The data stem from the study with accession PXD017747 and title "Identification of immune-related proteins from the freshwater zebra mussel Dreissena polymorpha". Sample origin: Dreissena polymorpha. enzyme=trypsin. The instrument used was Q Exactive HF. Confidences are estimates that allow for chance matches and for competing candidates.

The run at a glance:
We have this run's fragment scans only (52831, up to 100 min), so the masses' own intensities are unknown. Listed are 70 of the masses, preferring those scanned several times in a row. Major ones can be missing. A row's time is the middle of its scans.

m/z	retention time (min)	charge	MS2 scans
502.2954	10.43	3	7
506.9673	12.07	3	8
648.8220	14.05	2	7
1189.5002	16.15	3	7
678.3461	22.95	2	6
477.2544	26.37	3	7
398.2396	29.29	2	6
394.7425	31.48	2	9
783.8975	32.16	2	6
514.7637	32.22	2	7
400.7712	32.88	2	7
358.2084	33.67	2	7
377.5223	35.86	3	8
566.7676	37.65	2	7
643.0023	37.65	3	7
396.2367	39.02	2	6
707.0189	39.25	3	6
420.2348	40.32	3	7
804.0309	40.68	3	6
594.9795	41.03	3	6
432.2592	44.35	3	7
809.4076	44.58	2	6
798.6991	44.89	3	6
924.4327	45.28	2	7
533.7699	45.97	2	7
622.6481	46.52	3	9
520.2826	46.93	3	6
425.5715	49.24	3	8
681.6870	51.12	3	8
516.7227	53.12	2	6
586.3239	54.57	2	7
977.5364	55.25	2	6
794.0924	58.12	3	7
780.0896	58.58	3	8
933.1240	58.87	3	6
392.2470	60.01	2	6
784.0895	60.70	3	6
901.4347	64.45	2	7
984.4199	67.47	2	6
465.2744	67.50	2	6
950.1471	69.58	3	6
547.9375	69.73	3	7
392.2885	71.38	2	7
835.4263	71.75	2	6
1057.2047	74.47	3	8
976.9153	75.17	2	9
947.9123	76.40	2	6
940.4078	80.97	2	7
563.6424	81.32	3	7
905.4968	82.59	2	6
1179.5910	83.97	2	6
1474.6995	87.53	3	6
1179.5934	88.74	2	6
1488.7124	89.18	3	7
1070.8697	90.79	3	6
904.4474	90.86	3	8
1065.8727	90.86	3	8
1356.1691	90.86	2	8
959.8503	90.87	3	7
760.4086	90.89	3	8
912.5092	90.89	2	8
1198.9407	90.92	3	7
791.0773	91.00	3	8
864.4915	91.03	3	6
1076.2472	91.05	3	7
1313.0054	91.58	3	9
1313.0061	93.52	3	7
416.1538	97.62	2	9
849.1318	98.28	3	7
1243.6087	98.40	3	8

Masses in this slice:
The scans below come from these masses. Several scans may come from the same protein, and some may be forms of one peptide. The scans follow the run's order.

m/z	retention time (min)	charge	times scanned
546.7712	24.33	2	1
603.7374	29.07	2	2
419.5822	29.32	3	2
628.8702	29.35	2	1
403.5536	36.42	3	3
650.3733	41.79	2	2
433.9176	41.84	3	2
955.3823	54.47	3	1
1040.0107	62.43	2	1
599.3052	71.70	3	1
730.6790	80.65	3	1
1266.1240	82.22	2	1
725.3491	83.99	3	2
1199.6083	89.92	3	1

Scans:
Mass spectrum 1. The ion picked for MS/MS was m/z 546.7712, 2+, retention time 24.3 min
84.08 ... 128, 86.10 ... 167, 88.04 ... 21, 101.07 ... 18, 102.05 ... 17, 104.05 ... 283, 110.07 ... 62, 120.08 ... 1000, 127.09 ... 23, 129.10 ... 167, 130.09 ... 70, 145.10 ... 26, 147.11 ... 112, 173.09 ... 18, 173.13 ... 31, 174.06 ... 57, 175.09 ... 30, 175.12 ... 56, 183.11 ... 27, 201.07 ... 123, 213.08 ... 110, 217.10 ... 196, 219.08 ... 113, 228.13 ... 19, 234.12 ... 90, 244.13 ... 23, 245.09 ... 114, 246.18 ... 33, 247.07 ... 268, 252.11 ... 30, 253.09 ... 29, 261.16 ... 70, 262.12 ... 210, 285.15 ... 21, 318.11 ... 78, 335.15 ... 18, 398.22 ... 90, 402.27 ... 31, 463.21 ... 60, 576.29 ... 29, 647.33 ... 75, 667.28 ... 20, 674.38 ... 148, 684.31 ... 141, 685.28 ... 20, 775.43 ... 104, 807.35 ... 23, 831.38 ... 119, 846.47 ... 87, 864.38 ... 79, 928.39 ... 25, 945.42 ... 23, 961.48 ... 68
Call: MDATGSQGVVK (firm, 99%)
Annotation: imm. K-NH3 (84.08), imm. D (88.04), imm. Q (101.07), imm. M (104.05), y1-H2O (129.10), y1-NH3 (130.09), y1 (147.11), a2 (219.08), y2 (246.18), b2 (247.07), internal-QGV (285.15), b3 (318.11), y4 (402.27), y7 (674.38), y8 (775.43), y9 (846.47)
Likely interfering peptide: FNFGNDHNK (2+, m/z 546.75): y2 (261.16), b2 (262.12), y3 (398.22), y6 (684.31), y7 (831.38), y8 (945.42)

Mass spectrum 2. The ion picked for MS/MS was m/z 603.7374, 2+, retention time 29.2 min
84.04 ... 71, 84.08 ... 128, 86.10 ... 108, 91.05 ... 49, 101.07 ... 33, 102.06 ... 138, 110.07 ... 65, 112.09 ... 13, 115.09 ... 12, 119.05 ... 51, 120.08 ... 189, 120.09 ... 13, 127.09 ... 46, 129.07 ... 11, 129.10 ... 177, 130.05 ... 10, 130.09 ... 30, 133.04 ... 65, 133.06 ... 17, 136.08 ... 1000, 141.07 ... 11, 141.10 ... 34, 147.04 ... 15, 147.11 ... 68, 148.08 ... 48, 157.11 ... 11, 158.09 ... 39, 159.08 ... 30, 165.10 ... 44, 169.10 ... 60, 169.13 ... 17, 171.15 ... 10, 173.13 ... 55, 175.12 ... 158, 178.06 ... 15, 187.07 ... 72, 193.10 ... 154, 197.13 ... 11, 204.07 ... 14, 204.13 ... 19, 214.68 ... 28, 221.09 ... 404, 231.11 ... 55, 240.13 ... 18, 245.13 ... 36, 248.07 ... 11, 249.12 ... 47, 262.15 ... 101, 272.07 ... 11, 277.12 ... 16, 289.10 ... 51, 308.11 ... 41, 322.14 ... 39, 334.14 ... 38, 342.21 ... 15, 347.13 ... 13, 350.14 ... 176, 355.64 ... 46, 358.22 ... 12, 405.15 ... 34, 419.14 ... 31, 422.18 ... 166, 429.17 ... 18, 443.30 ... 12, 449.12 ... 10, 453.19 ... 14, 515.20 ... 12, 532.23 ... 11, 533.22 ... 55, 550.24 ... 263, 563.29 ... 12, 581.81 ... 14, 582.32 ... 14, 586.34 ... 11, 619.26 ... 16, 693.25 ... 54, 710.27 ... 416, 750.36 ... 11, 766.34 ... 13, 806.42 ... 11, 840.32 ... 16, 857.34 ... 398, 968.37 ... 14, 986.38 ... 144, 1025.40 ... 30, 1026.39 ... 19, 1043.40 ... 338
Call: YGEFC[Carbamidomethyl]QC[Carbamidomethyl]SR (firm, 99%)
Annotation: imm. E-H2O (84.04), imm. Q (101.07), imm. E (102.06), imm. R-NH3 (112.09), imm. F (120.08), imm. C(cam) (133.04), imm. Y (136.08), y1-H2O (157.11), y1-NH3 (158.09), internal-GE-CO (159.08), y1 (175.12), internal-GE (187.07), a2 (193.10), b2 (221.09), internal-C[Carbamidomethyl]S (248.07), internal-EF-CO (249.12), y2 (262.15), internal-EF (277.12), internal-C[Carbamidomethyl]Q (289.10), internal-FC[Carbamidomethyl] (308.11), a3 (322.14), internal-GEF (334.14), b3 (350.14), y5++ (355.64), y3-NH3 (405.15), y3 (422.18), y6++ (429.17), internal-C[Carbamidomethyl]QC[Carbamidomethyl] (449.12), y4-H2O (532.23), y4-NH3 (533.22), y4 (550.24), y5-NH3 (693.25), y5 (710.27), y6-NH3 (840.32), y6 (857.34), y7-H2O (968.37), y7 (986.38), y8-H2O (1025.40), y8-NH3 (1026.39), y8 (1043.40)

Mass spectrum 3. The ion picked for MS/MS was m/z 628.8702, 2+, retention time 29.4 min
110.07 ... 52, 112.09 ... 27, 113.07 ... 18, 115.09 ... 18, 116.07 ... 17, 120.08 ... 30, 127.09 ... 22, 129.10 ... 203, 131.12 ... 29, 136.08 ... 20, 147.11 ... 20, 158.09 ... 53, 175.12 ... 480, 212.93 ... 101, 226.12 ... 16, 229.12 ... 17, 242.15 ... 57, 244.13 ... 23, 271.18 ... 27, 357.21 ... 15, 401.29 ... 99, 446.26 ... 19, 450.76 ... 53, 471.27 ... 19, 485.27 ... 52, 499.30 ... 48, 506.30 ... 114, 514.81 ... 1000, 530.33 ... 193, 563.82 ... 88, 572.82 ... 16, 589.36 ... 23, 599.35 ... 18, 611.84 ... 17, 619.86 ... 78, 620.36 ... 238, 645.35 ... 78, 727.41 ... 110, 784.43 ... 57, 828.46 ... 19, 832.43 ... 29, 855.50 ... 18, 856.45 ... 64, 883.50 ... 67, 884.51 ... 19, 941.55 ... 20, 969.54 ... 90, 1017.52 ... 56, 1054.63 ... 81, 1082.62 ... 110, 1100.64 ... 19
Call: LDKVRDELIR (firm, 99%)
Annotation: imm. R-NH3 (112.09), y1-NH3 (158.09), y1 (175.12), b2 (229.12), internal-DK (244.13), y2-NH3 (271.18), b3 (357.21), y3 (401.29), y7++ (450.76), b8++ (485.27), internal-DKVR (499.30), y8-NH3++ (506.30), y8++ (514.81), y4 (530.33), y9-NH3++ (563.82), precursor-H2O++ (619.86), precursor-NH3++ (620.36), y5 (645.35), b6 (727.41), y6-NH3 (784.43), a7 (828.46), b7 (856.45), y7-NH3 (883.50), a8 (941.55), b8 (969.54), a9 (1054.63), b9 (1082.62)

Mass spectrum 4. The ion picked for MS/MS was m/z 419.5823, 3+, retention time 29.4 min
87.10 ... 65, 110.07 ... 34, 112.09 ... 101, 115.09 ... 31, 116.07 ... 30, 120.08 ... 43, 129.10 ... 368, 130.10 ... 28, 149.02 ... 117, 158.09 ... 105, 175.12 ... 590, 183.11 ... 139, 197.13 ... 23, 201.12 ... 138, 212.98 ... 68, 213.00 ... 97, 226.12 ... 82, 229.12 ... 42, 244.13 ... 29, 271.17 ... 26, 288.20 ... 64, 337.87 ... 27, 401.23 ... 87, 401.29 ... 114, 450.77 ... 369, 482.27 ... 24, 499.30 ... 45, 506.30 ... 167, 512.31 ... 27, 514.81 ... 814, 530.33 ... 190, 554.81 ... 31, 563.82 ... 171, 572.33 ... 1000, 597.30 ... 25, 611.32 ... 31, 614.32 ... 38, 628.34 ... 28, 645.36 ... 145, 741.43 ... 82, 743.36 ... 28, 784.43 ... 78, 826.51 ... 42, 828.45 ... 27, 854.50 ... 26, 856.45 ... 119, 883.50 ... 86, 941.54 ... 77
The same neutral mass as scan 3, in a different charge state and at about the same time. Recurring here: scan 3's b2, b7, y1, y3, y4, y5, y7++ and y8++.
Call: LDKVRDELIR (firm, 99%)
Annotation: imm. R-NH3 (112.09), y1-NH3 (158.09), y1 (175.12), a2 (201.12), b2 (229.12), internal-DK (244.13), y2-NH3 (271.17), y2 (288.20), y6++ (401.23), y3 (401.29), y7++ (450.77), internal-DKVR (499.30), y8-NH3++ (506.30), y8++ (514.81), y4 (530.33), y9-NH3++ (563.82), y9++ (572.33), y5 (645.36), y6-NH3 (784.43), b7 (856.45), y7-NH3 (883.50)

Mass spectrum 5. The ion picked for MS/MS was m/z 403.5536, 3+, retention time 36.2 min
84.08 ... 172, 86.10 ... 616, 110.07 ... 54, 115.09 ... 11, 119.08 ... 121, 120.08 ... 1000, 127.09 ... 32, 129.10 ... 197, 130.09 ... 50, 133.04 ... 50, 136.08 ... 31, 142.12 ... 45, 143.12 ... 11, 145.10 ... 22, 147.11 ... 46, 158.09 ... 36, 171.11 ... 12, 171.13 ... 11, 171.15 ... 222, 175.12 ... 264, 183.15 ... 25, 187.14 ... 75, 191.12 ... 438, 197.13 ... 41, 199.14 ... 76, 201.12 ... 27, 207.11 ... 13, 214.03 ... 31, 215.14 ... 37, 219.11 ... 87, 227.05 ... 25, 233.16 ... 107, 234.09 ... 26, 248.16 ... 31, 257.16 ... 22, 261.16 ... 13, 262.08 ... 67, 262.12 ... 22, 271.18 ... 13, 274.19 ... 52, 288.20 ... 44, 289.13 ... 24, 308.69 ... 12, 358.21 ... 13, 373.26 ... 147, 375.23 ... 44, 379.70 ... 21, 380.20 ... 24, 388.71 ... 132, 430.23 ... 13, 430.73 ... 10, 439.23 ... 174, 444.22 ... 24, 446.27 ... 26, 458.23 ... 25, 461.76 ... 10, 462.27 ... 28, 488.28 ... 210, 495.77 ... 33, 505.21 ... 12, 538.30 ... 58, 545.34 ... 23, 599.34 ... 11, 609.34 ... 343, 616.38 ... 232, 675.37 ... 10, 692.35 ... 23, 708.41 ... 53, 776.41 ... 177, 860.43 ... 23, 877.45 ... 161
Call: AFITC[Carbamidomethyl]KDVVR (firm, 99%)
Annotation: imm. K-NH3 (84.08), imm. L/I (86.10), imm. F (120.08), imm. C(cam) (133.04), y1-NH3 (158.09), internal-VV-CO (171.15), y1 (175.12), internal-IT-CO (187.14), a2 (191.12), internal-IT-H2O (197.13), internal-VV (199.14), internal-IT (215.14), b2 (219.11), internal-FI-CO (233.16), internal-TC[Carbamidomethyl]-CO (234.09), y2-NH3 (257.16), internal-FI (261.16), internal-TC[Carbamidomethyl] (262.08), y2 (274.19), internal-C[Carbamidomethyl]K (289.13), y5++ (308.69), y3 (373.26), y6-H2O++ (379.70), y6-NH3++ (380.20), y6++ (388.71), y7-H2O++ (430.23), y7++ (439.23), y4 (488.28), y8++ (495.77), internal-TC[Carbamidomethyl]KD (505.21), y5-NH3 (599.34), y5 (616.38), y6 (776.41), y7-NH3 (860.43), y7 (877.45)

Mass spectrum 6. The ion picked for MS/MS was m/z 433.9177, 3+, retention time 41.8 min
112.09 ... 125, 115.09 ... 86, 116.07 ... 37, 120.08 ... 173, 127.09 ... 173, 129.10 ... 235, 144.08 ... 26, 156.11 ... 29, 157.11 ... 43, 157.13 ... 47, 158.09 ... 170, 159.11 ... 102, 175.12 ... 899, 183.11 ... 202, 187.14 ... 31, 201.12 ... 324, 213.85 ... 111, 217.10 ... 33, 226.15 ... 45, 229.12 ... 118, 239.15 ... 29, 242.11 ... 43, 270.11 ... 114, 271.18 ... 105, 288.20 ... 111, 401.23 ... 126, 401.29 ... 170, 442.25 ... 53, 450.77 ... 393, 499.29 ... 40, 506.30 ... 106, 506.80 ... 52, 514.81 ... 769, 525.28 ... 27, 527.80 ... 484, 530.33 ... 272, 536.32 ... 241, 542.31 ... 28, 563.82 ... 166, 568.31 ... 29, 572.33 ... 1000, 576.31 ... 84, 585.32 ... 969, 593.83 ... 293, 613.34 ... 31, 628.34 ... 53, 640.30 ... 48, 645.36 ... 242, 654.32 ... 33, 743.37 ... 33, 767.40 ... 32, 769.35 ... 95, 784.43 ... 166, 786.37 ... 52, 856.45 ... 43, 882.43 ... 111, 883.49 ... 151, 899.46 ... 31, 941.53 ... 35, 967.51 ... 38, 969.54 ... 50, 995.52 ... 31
Against scan 3, the neutral mass is about 43.01 Da heavier. Recurring here: that scan's b2, y1, y3, y4, y5 and y7++. Shifted by that mass, divided by the ion's charge: that scan's b7 to 899.46, y8++ to 536.32.
Call: LDK[Carbamyl]VRDELIR (fair, 75%) / [Carbamyl]-LDKVRDELIR (speculative, 10%)
The peaks do not settle the modification site.
Annotation (top candidate): imm. R-NH3 (112.09), y1-H2O (157.11), y1-NH3 (158.09), y1 (175.12), a2 (201.12), b2 (229.12), y2-NH3 (271.18), y2 (288.20), y6++ (401.23), y3 (401.29), y7-NH3++ (442.25), y7++ (450.77), y8-NH3++ (527.80), y4 (530.33), y8++ (536.32), y9-NH3++ (585.32), y9++ (593.83), y5 (645.36), y6-NH3 (784.43), b7-NH3 (882.43), y7-NH3 (883.49), b7 (899.46), b8-NH3 (995.52)

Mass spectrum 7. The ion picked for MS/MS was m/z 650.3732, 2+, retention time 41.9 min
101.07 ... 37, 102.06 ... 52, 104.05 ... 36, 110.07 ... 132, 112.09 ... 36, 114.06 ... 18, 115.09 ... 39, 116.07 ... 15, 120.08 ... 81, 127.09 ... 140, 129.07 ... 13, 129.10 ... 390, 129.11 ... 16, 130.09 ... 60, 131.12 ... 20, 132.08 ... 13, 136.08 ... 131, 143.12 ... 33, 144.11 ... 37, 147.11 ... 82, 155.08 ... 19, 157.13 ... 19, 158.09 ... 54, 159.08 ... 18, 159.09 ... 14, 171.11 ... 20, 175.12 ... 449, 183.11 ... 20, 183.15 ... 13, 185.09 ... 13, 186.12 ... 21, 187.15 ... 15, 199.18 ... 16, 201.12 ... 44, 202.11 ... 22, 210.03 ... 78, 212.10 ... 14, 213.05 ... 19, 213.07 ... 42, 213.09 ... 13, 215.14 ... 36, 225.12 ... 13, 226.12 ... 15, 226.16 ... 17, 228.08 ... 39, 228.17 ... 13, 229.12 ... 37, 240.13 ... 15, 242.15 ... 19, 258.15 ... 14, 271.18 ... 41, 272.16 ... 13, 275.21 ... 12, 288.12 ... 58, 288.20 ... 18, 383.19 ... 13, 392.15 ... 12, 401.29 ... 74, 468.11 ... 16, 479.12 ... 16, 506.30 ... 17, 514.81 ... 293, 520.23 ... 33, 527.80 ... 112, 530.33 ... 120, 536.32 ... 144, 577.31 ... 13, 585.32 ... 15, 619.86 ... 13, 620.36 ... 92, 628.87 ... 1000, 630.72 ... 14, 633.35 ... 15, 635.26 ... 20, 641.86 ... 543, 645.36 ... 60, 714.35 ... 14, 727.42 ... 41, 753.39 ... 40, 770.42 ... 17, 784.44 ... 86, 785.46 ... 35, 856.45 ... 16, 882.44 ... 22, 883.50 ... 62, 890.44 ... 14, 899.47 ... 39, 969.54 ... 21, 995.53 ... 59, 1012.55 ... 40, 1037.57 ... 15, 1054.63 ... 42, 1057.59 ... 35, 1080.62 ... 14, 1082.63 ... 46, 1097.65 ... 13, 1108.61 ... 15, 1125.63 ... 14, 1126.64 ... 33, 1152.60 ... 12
Compared with scan 3, the neutral mass is about 43.01 Da heavier. Recurring here: that scan's b2, y1, y3, y4 and y5. Moved by the same mass, divided by the ion's charge: scan 3's b6 to 770.42, b7 to 899.47, b8 to 1012.55, b9 to 1125.63, y8++ to 536.32.
Call: LDK[Carbamyl]VRDELIR (fair, 75%) / [Carbamyl]-LDKVRDELIR (speculative, 15%)
The peaks do not settle the modification site.
Annotation (top candidate): imm. E (102.06), imm. R-NH3 (112.09), imm. R (129.11), y1-NH3 (158.09), y1 (175.12), a2 (201.12), b2 (229.12), y2-NH3 (271.18), y2 (288.20), b3-NH3 (383.19), y3 (401.29), y8-NH3++ (527.80), y4 (530.33), y8++ (536.32), y9-NH3++ (585.32), precursor-NH3++ (641.86), y5 (645.36), b6-NH3 (753.39), b6 (770.42), y6-NH3 (784.44), b7-NH3 (882.44), y7-NH3 (883.50), b7 (899.47), b8-NH3 (995.53), b8 (1012.55), b9-NH3 (1108.61), b9 (1125.63)

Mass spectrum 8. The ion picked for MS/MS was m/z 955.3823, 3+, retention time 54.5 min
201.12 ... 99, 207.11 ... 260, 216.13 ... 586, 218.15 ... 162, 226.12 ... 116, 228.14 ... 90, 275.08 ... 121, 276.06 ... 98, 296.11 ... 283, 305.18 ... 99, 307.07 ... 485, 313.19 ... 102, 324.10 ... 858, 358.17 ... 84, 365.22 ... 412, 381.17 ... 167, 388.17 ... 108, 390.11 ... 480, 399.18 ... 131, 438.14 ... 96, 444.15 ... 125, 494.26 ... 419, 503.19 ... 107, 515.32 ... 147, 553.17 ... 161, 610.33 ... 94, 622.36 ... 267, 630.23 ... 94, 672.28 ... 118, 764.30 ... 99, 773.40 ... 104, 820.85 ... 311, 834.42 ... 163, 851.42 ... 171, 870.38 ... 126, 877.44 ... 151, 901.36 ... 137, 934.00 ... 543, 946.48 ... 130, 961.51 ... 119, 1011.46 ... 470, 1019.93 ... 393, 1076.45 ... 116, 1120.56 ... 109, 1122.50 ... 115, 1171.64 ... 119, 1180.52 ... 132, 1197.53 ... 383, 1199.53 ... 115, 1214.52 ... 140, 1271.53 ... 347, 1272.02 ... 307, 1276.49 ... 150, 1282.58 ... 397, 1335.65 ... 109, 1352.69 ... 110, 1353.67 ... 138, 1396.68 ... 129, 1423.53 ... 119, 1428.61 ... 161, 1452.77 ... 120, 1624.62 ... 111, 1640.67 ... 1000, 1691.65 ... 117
Call: YC[Carbamidomethyl]NDC[Carbamidomethyl]INFHPDC[Carbamidomethyl]AWC[Carbamidomethyl]NDKEFAK (firm, 99%)
Annotation: y2-NH3 (201.12), y2 (218.15), internal-IN (228.14), internal-C[Carbamidomethyl]N (275.08), a2 (296.11), b2 (324.10), y3 (365.22), internal-C[Carbamidomethyl]IN (388.17), internal-C[Carbamidomethyl]ND (390.11), internal-NFH (399.18), b3 (438.14), y4 (494.26), internal-NDC[Carbamidomethyl]I (503.19), b4 (553.17), y5 (622.36), internal-PDC[Carbamidomethyl]AW (630.23), y13++ (820.85), y7 (851.42), y8 (1011.46), y16++ (1019.93), y17++ (1076.45), y9-NH3 (1180.52), y9 (1197.53), y11 (1428.61), y13 (1640.67)

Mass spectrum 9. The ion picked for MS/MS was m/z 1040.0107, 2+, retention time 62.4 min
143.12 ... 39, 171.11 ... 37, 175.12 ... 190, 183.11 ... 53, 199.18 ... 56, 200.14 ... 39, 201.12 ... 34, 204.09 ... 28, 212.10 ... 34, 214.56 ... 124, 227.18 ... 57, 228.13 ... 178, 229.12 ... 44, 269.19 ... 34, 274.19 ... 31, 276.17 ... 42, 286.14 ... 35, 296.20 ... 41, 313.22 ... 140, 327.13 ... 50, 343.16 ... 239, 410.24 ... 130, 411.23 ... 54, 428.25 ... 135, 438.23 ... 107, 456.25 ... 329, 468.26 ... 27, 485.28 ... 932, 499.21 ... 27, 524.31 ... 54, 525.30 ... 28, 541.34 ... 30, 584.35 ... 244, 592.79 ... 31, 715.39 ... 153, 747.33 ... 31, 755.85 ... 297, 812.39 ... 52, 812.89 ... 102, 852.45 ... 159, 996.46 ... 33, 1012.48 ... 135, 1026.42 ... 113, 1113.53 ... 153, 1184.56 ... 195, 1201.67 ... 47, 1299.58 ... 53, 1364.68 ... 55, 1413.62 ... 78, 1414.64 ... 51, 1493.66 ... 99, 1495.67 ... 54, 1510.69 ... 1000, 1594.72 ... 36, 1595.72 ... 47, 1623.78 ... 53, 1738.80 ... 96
Call: LGGIDLPNDATC[Carbamidomethyl]HMVPNVR (firm, 99%)
Annotation: a2 (143.12), b2 (171.11), y1 (175.12), a3 (200.14), internal-ID-CO (201.12), internal-PN (212.10), b3 (228.13), internal-ID (229.12), y2 (274.19), internal-GID (286.14), internal-PND (327.13), internal-GGID (343.16), internal-VPNV (410.24), a5 (428.25), b5-H2O (438.23), b5 (456.25), y4-NH3 (468.26), y4 (485.28), internal-PNDAT (499.21), y5 (584.35), y10++ (592.79), y6 (715.39), y13-NH3++ (747.33), y13++ (755.85), y14++ (812.39), y14++ M+1 (812.89), y7 (852.45), y8 (1012.48), y9 (1113.53), y10 (1184.56), y11 (1299.58), y12 (1413.62), y13-NH3 (1493.66), b14 (1495.67), y13 (1510.69), b15 (1594.72), b15 M+1 (1595.72), y14 (1623.78), y15 (1738.80)

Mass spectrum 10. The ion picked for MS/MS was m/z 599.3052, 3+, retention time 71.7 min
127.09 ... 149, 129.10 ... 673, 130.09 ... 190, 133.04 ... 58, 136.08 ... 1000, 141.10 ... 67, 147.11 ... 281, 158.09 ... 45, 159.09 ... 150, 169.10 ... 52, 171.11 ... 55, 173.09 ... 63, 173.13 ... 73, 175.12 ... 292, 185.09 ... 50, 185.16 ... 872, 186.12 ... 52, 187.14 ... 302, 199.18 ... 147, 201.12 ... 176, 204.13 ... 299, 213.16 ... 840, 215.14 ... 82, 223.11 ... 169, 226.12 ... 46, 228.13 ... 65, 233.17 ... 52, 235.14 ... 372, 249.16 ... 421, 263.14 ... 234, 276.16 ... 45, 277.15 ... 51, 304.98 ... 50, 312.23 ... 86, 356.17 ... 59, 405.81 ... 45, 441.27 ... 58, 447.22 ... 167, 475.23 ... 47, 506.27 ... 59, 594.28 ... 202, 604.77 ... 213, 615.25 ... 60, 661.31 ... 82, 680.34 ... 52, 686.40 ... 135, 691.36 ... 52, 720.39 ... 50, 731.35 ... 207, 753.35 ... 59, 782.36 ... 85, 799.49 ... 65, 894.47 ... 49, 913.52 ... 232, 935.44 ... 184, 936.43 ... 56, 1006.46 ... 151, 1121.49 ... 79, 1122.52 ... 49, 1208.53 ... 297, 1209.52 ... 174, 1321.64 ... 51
Call: VLVYISDAGFHFAGDGK (firm, 99%)
Annotation: y1-H2O (129.10), y1-NH3 (130.09), imm. Y (136.08), y1 (147.11), internal-IS-CO (173.13), a2 (185.16), y2-H2O (186.12), internal-IS (201.12), y2 (204.13), b2 (213.16), internal-VY-CO (235.14), internal-YI-CO (249.16), internal-VY (263.14), internal-YI (277.15), b3 (312.23), internal-HFA (356.17), y5 (447.22), y6 (594.28), y12++ (604.77), y13++ (661.31), y7 (731.35), y9 (935.44), y10 (1006.46), y11 (1121.49), y12 (1208.53), y13 (1321.64)

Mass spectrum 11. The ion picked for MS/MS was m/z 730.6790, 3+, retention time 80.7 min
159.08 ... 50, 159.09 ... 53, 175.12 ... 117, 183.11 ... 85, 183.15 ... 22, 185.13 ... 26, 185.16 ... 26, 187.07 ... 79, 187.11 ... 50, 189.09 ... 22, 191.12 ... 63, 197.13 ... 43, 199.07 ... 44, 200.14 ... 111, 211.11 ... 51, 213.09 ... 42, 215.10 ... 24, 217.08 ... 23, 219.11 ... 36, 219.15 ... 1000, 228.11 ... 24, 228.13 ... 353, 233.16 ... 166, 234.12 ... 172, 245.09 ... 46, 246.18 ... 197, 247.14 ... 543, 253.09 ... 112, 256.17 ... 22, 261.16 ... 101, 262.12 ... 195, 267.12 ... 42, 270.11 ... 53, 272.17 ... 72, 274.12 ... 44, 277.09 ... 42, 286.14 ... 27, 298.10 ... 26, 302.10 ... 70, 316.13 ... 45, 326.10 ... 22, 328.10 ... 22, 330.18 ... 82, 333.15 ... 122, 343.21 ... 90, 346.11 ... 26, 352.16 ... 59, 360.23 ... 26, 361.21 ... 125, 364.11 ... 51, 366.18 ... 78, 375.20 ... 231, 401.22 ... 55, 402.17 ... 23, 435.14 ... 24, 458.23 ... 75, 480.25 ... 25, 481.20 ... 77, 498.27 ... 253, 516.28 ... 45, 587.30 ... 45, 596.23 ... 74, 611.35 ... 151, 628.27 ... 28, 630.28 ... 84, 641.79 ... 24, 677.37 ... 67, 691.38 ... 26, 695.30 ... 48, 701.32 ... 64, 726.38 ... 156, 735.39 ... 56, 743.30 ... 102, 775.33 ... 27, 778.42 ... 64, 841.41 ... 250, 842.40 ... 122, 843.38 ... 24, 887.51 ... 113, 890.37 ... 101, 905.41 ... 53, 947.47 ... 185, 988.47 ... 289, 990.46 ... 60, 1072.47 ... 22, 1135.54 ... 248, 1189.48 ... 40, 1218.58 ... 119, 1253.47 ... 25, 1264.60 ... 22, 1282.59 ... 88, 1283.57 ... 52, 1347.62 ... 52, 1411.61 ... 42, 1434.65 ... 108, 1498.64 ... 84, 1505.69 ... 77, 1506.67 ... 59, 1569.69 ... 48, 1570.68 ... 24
Call: VFLNFASEM[Oxidation]FFDDLHDVK (firm, 99%)
Annotation: a2 (219.15), y2 (246.18), b2 (247.14), internal-NFA (333.15), internal-SEM[Oxidation]-H2O (346.11), internal-HDV (352.16), b3 (360.23), y3 (361.21), internal-SEM[Oxidation] (364.11), internal-DLH (366.18), internal-FLN (375.20), y4-H2O (480.25), internal-DDLH (481.20), y4 (498.27), y5 (611.35), y10++ (641.79), y6 (726.38), y7 (841.41), y8 (988.47), y9 (1135.54), y10-CH4SO (1218.58), y11-CH4SO (1347.62), y11 (1411.61), y12-CH4SO (1434.65), y12 (1498.64), y13-CH4SO (1505.69), y13 (1569.69)

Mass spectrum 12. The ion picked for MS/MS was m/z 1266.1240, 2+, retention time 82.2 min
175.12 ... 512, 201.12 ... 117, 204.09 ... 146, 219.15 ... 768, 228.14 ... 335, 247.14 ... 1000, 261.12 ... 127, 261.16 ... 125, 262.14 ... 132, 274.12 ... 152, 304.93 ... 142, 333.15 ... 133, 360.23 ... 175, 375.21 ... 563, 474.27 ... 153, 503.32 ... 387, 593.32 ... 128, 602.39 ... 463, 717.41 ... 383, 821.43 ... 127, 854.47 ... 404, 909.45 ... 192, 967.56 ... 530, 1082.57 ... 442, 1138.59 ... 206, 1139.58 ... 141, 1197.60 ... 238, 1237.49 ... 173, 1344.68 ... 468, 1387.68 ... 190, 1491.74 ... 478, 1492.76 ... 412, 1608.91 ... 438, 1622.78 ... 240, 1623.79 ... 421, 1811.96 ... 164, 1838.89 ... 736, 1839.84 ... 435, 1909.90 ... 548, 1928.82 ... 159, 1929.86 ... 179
Call: VFLNFASEMFFDDLHDVKLDK picked at isotope +1 (firm, 99%)
Annotation: a2 (219.15), internal-LN (228.14), b2 (247.14), internal-FL (261.16), y2 (262.14), internal-NFA (333.15), b3 (360.23), b4 (474.27), y4 (503.32), y5 (602.39), y6 (717.41), y7 (854.47), y8 (967.56), y9 (1082.57), y10 (1197.60), y11 (1344.68), y12 (1491.74), y13 (1622.78), y13 M+1 (1623.79), y15 (1838.89), y16 (1909.90), b16 (1928.82)

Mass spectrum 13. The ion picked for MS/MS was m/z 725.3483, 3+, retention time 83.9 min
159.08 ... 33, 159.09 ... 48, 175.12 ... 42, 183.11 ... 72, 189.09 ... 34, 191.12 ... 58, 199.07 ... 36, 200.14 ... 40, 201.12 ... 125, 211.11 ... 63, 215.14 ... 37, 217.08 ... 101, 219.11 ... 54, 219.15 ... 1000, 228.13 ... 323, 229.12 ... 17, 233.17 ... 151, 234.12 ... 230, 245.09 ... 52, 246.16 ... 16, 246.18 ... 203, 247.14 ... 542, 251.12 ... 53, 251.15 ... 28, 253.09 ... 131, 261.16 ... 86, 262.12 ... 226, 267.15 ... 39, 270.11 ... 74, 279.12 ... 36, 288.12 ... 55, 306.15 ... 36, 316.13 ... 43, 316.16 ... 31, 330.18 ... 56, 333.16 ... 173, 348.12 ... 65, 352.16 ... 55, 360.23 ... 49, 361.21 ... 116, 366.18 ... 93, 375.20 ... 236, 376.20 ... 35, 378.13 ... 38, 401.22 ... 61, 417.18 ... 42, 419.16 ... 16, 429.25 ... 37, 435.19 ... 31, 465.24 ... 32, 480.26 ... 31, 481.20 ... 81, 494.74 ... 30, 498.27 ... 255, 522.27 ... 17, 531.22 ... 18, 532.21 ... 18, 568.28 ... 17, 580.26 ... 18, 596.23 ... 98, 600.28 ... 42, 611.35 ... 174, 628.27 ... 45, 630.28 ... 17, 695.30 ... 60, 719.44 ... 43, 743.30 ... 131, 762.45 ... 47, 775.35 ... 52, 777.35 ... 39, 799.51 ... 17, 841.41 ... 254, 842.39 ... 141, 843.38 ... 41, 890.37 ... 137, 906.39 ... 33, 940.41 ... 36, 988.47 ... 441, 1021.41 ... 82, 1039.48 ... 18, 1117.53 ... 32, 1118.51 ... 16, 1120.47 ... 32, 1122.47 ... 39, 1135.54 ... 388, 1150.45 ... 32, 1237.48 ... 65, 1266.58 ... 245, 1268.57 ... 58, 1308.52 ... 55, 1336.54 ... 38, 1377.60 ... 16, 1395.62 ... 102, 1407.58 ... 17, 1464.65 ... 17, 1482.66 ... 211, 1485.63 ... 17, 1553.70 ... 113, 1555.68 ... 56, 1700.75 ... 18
Compared with scan 11, this peptide measures about 15.99 Da lighter. Recurring here: that scan's b3, y2, y3, y4, y5, y7, y8 and y9. Moved by the same mass: that scan's y11 to 1395.62, y12 to 1482.66, y13 to 1553.70.
Call: VFLNFASEMFFDDLHDVK (firm, 99%)
Annotation: internal-AS (159.08), internal-FA-CO (191.12), internal-LN-CO (200.14), internal-DL-CO (201.12), internal-FA (219.11), a2 (219.15), internal-LN (228.13), internal-DL (229.12), internal-FL-CO (233.17), internal-NF-CO (234.12), y2 (246.18), b2 (247.14), internal-MF-CO (251.12), internal-LH (251.15), internal-HD (253.09), internal-FL (261.16), internal-NF (262.12), internal-ASE-H2O (270.11), internal-MF (279.12), internal-ASE (288.12), internal-FAS (306.15), internal-NFA (333.16), internal-SEM (348.12), internal-HDV (352.16), b3 (360.23), y3 (361.21), internal-DLH (366.18), internal-FLN (375.20), internal-FDD (378.13), internal-ASEM (419.16), internal-LHDV (465.24), y4-H2O (480.26), internal-DDLH (481.20), y8++ (494.74), y4 (498.27), internal-FLNF (522.27), y9++ (568.28), y5 (611.35), y13++ (777.35), y7 (841.41), y8 (988.47), y9-H2O (1117.53), y9-NH3 (1118.51), y9 (1135.54), y10 (1266.58), y11-H2O (1377.60), y11 (1395.62), y12-H2O (1464.65), y12 (1482.66), y13 (1553.70), y14 (1700.75)

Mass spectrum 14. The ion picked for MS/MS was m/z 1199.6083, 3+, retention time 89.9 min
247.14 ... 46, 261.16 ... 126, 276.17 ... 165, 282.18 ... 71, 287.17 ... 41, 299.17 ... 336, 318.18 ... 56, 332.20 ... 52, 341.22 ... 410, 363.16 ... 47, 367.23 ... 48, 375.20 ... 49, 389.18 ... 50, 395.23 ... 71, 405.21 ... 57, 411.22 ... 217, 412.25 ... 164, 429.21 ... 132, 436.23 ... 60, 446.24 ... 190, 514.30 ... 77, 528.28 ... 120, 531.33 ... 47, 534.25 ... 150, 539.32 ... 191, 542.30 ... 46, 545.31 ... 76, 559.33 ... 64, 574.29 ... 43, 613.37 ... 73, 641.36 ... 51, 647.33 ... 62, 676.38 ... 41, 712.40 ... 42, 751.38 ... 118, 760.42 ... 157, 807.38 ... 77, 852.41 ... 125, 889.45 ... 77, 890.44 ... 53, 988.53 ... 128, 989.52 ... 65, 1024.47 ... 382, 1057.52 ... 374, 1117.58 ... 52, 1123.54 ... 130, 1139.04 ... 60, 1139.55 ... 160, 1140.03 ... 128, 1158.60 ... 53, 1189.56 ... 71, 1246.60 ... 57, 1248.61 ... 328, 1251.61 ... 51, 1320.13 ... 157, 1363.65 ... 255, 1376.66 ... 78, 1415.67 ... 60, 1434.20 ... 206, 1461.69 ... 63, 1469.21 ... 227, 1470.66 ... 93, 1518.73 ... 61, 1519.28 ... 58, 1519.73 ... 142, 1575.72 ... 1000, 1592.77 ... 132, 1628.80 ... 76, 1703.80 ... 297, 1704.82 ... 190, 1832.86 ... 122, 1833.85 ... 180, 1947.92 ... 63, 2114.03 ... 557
Call: LNLAFVANLFNTYPALEKPDDMEVELIEETR picked at isotope +2 (good, 95%) / LNLAFVAN[Deamidated]LFNTYPALEKPDDMEVELIEETR picked at isotope +1 (speculative, 5%)
Deamidation and a 13C precursor both add about 1 Da.
Annotation (top candidate): internal-FV (247.14), internal-LF (261.16), y2 (276.17), internal-PAL (282.18), internal-NLA (299.17), internal-AFV (318.18), internal-LAF (332.20), b3 (341.22), internal-FNT (363.16), internal-NLF (375.20), b4-NH3 (395.23), y3 (405.21), internal-PALE (411.22), b4 (412.25), y7-H2O++ (436.23), internal-NLAF (446.24), a5 (531.33), y4 (534.25), internal-PALEK (539.32), b5-NH3 (542.30), b5 (559.33), b6-NH3 (641.36), y5 (647.33), b7-NH3 (712.40), y6 (760.42), y14++ (852.41), y7 (889.45), y8 (988.53), y18++ (1057.52), y9 (1117.58), y19++ (1139.04), y20++ (1189.56), y21++ (1246.60), y10 (1248.61), y22++ (1320.13), y11 (1363.65), y23++ (1376.66), y25++ (1469.21), y26++ (1518.73), y13 (1575.72), y14 (1703.80), y15 (1832.86), y15 M+1 (1833.85), y18 (2114.03)

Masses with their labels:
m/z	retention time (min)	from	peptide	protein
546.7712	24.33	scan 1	MDATGSQGVVK	Integrin beta (A0A9D4C1R3)
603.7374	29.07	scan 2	YGEFC[Carbamidomethyl]QC[Carbamidomethyl]SR	Integrin beta (A0A9D4C1R3)
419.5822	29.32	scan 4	LDKVRDELIR	Coactosin-like protein (A0A9D4DYX7)
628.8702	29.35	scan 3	LDKVRDELIR	Coactosin-like protein (A0A9D4DYX7)
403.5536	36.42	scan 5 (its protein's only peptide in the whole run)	AFITC[Carbamidomethyl]KDVVR	Uncharacterized protein (A0A9D4RXI0) (rests on one peptide)
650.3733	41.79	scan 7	LDK[Carbamyl]VRDELIR (site uncertain)	Coactosin-like protein (A0A9D4DYX7)
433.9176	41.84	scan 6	LDK[Carbamyl]VRDELIR (site uncertain)	Coactosin-like protein (A0A9D4DYX7)
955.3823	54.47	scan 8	YC[Carbamidomethyl]NDC[Carbamidomethyl]INFHPDC[Carbamidomethyl]AWC[Carbamidomethyl]NDKEFAK	Integrin beta (A0A9D4C1R3)
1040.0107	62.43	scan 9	LGGIDLPNDATC[Carbamidomethyl]HMVPNVR	Integrin beta (A0A9D4C1R3)
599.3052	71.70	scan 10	VLVYISDAGFHFAGDGK	Integrin beta (A0A9D4C1R3)
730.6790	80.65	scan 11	VFLNFASEM[Oxidation]FFDDLHDVK	Coactosin-like protein (A0A9D4DYX7)
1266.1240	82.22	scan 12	VFLNFASEMFFDDLHDVKLDK picked at isotope +1	Coactosin-like protein (A0A9D4DYX7)
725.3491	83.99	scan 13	VFLNFASEMFFDDLHDVK	Coactosin-like protein (A0A9D4DYX7)
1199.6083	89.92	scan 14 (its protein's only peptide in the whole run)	LNLAFVANLFNTYPALEKPDDMEVELIEETR picked at isotope +2	Uncharacterized protein (A0A9D4RXI0) (rests on one peptide)

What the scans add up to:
- Scans 1, 2, 8, 9 and 10: 5 peptides of Integrin beta (DPMN_058430, A0A9D4C1R3). These scans cover residues 30-51, 257-292, 355-365 and 497-505 of its 519 residues.
- Scans 3, 4, 6, 7, 11, 12 and 13: 3 peptides of Coactosin-like protein (DPMN_170267, A0A9D4DYX7). These scans cover residues 105-132 of its 143 residues.
- Scans 5 and 14: 2 peptides of Uncharacterized protein (DPMN_006176, A0A9D4RXI0). These scans cover residues 12-21 and 26-56 of its 77 residues.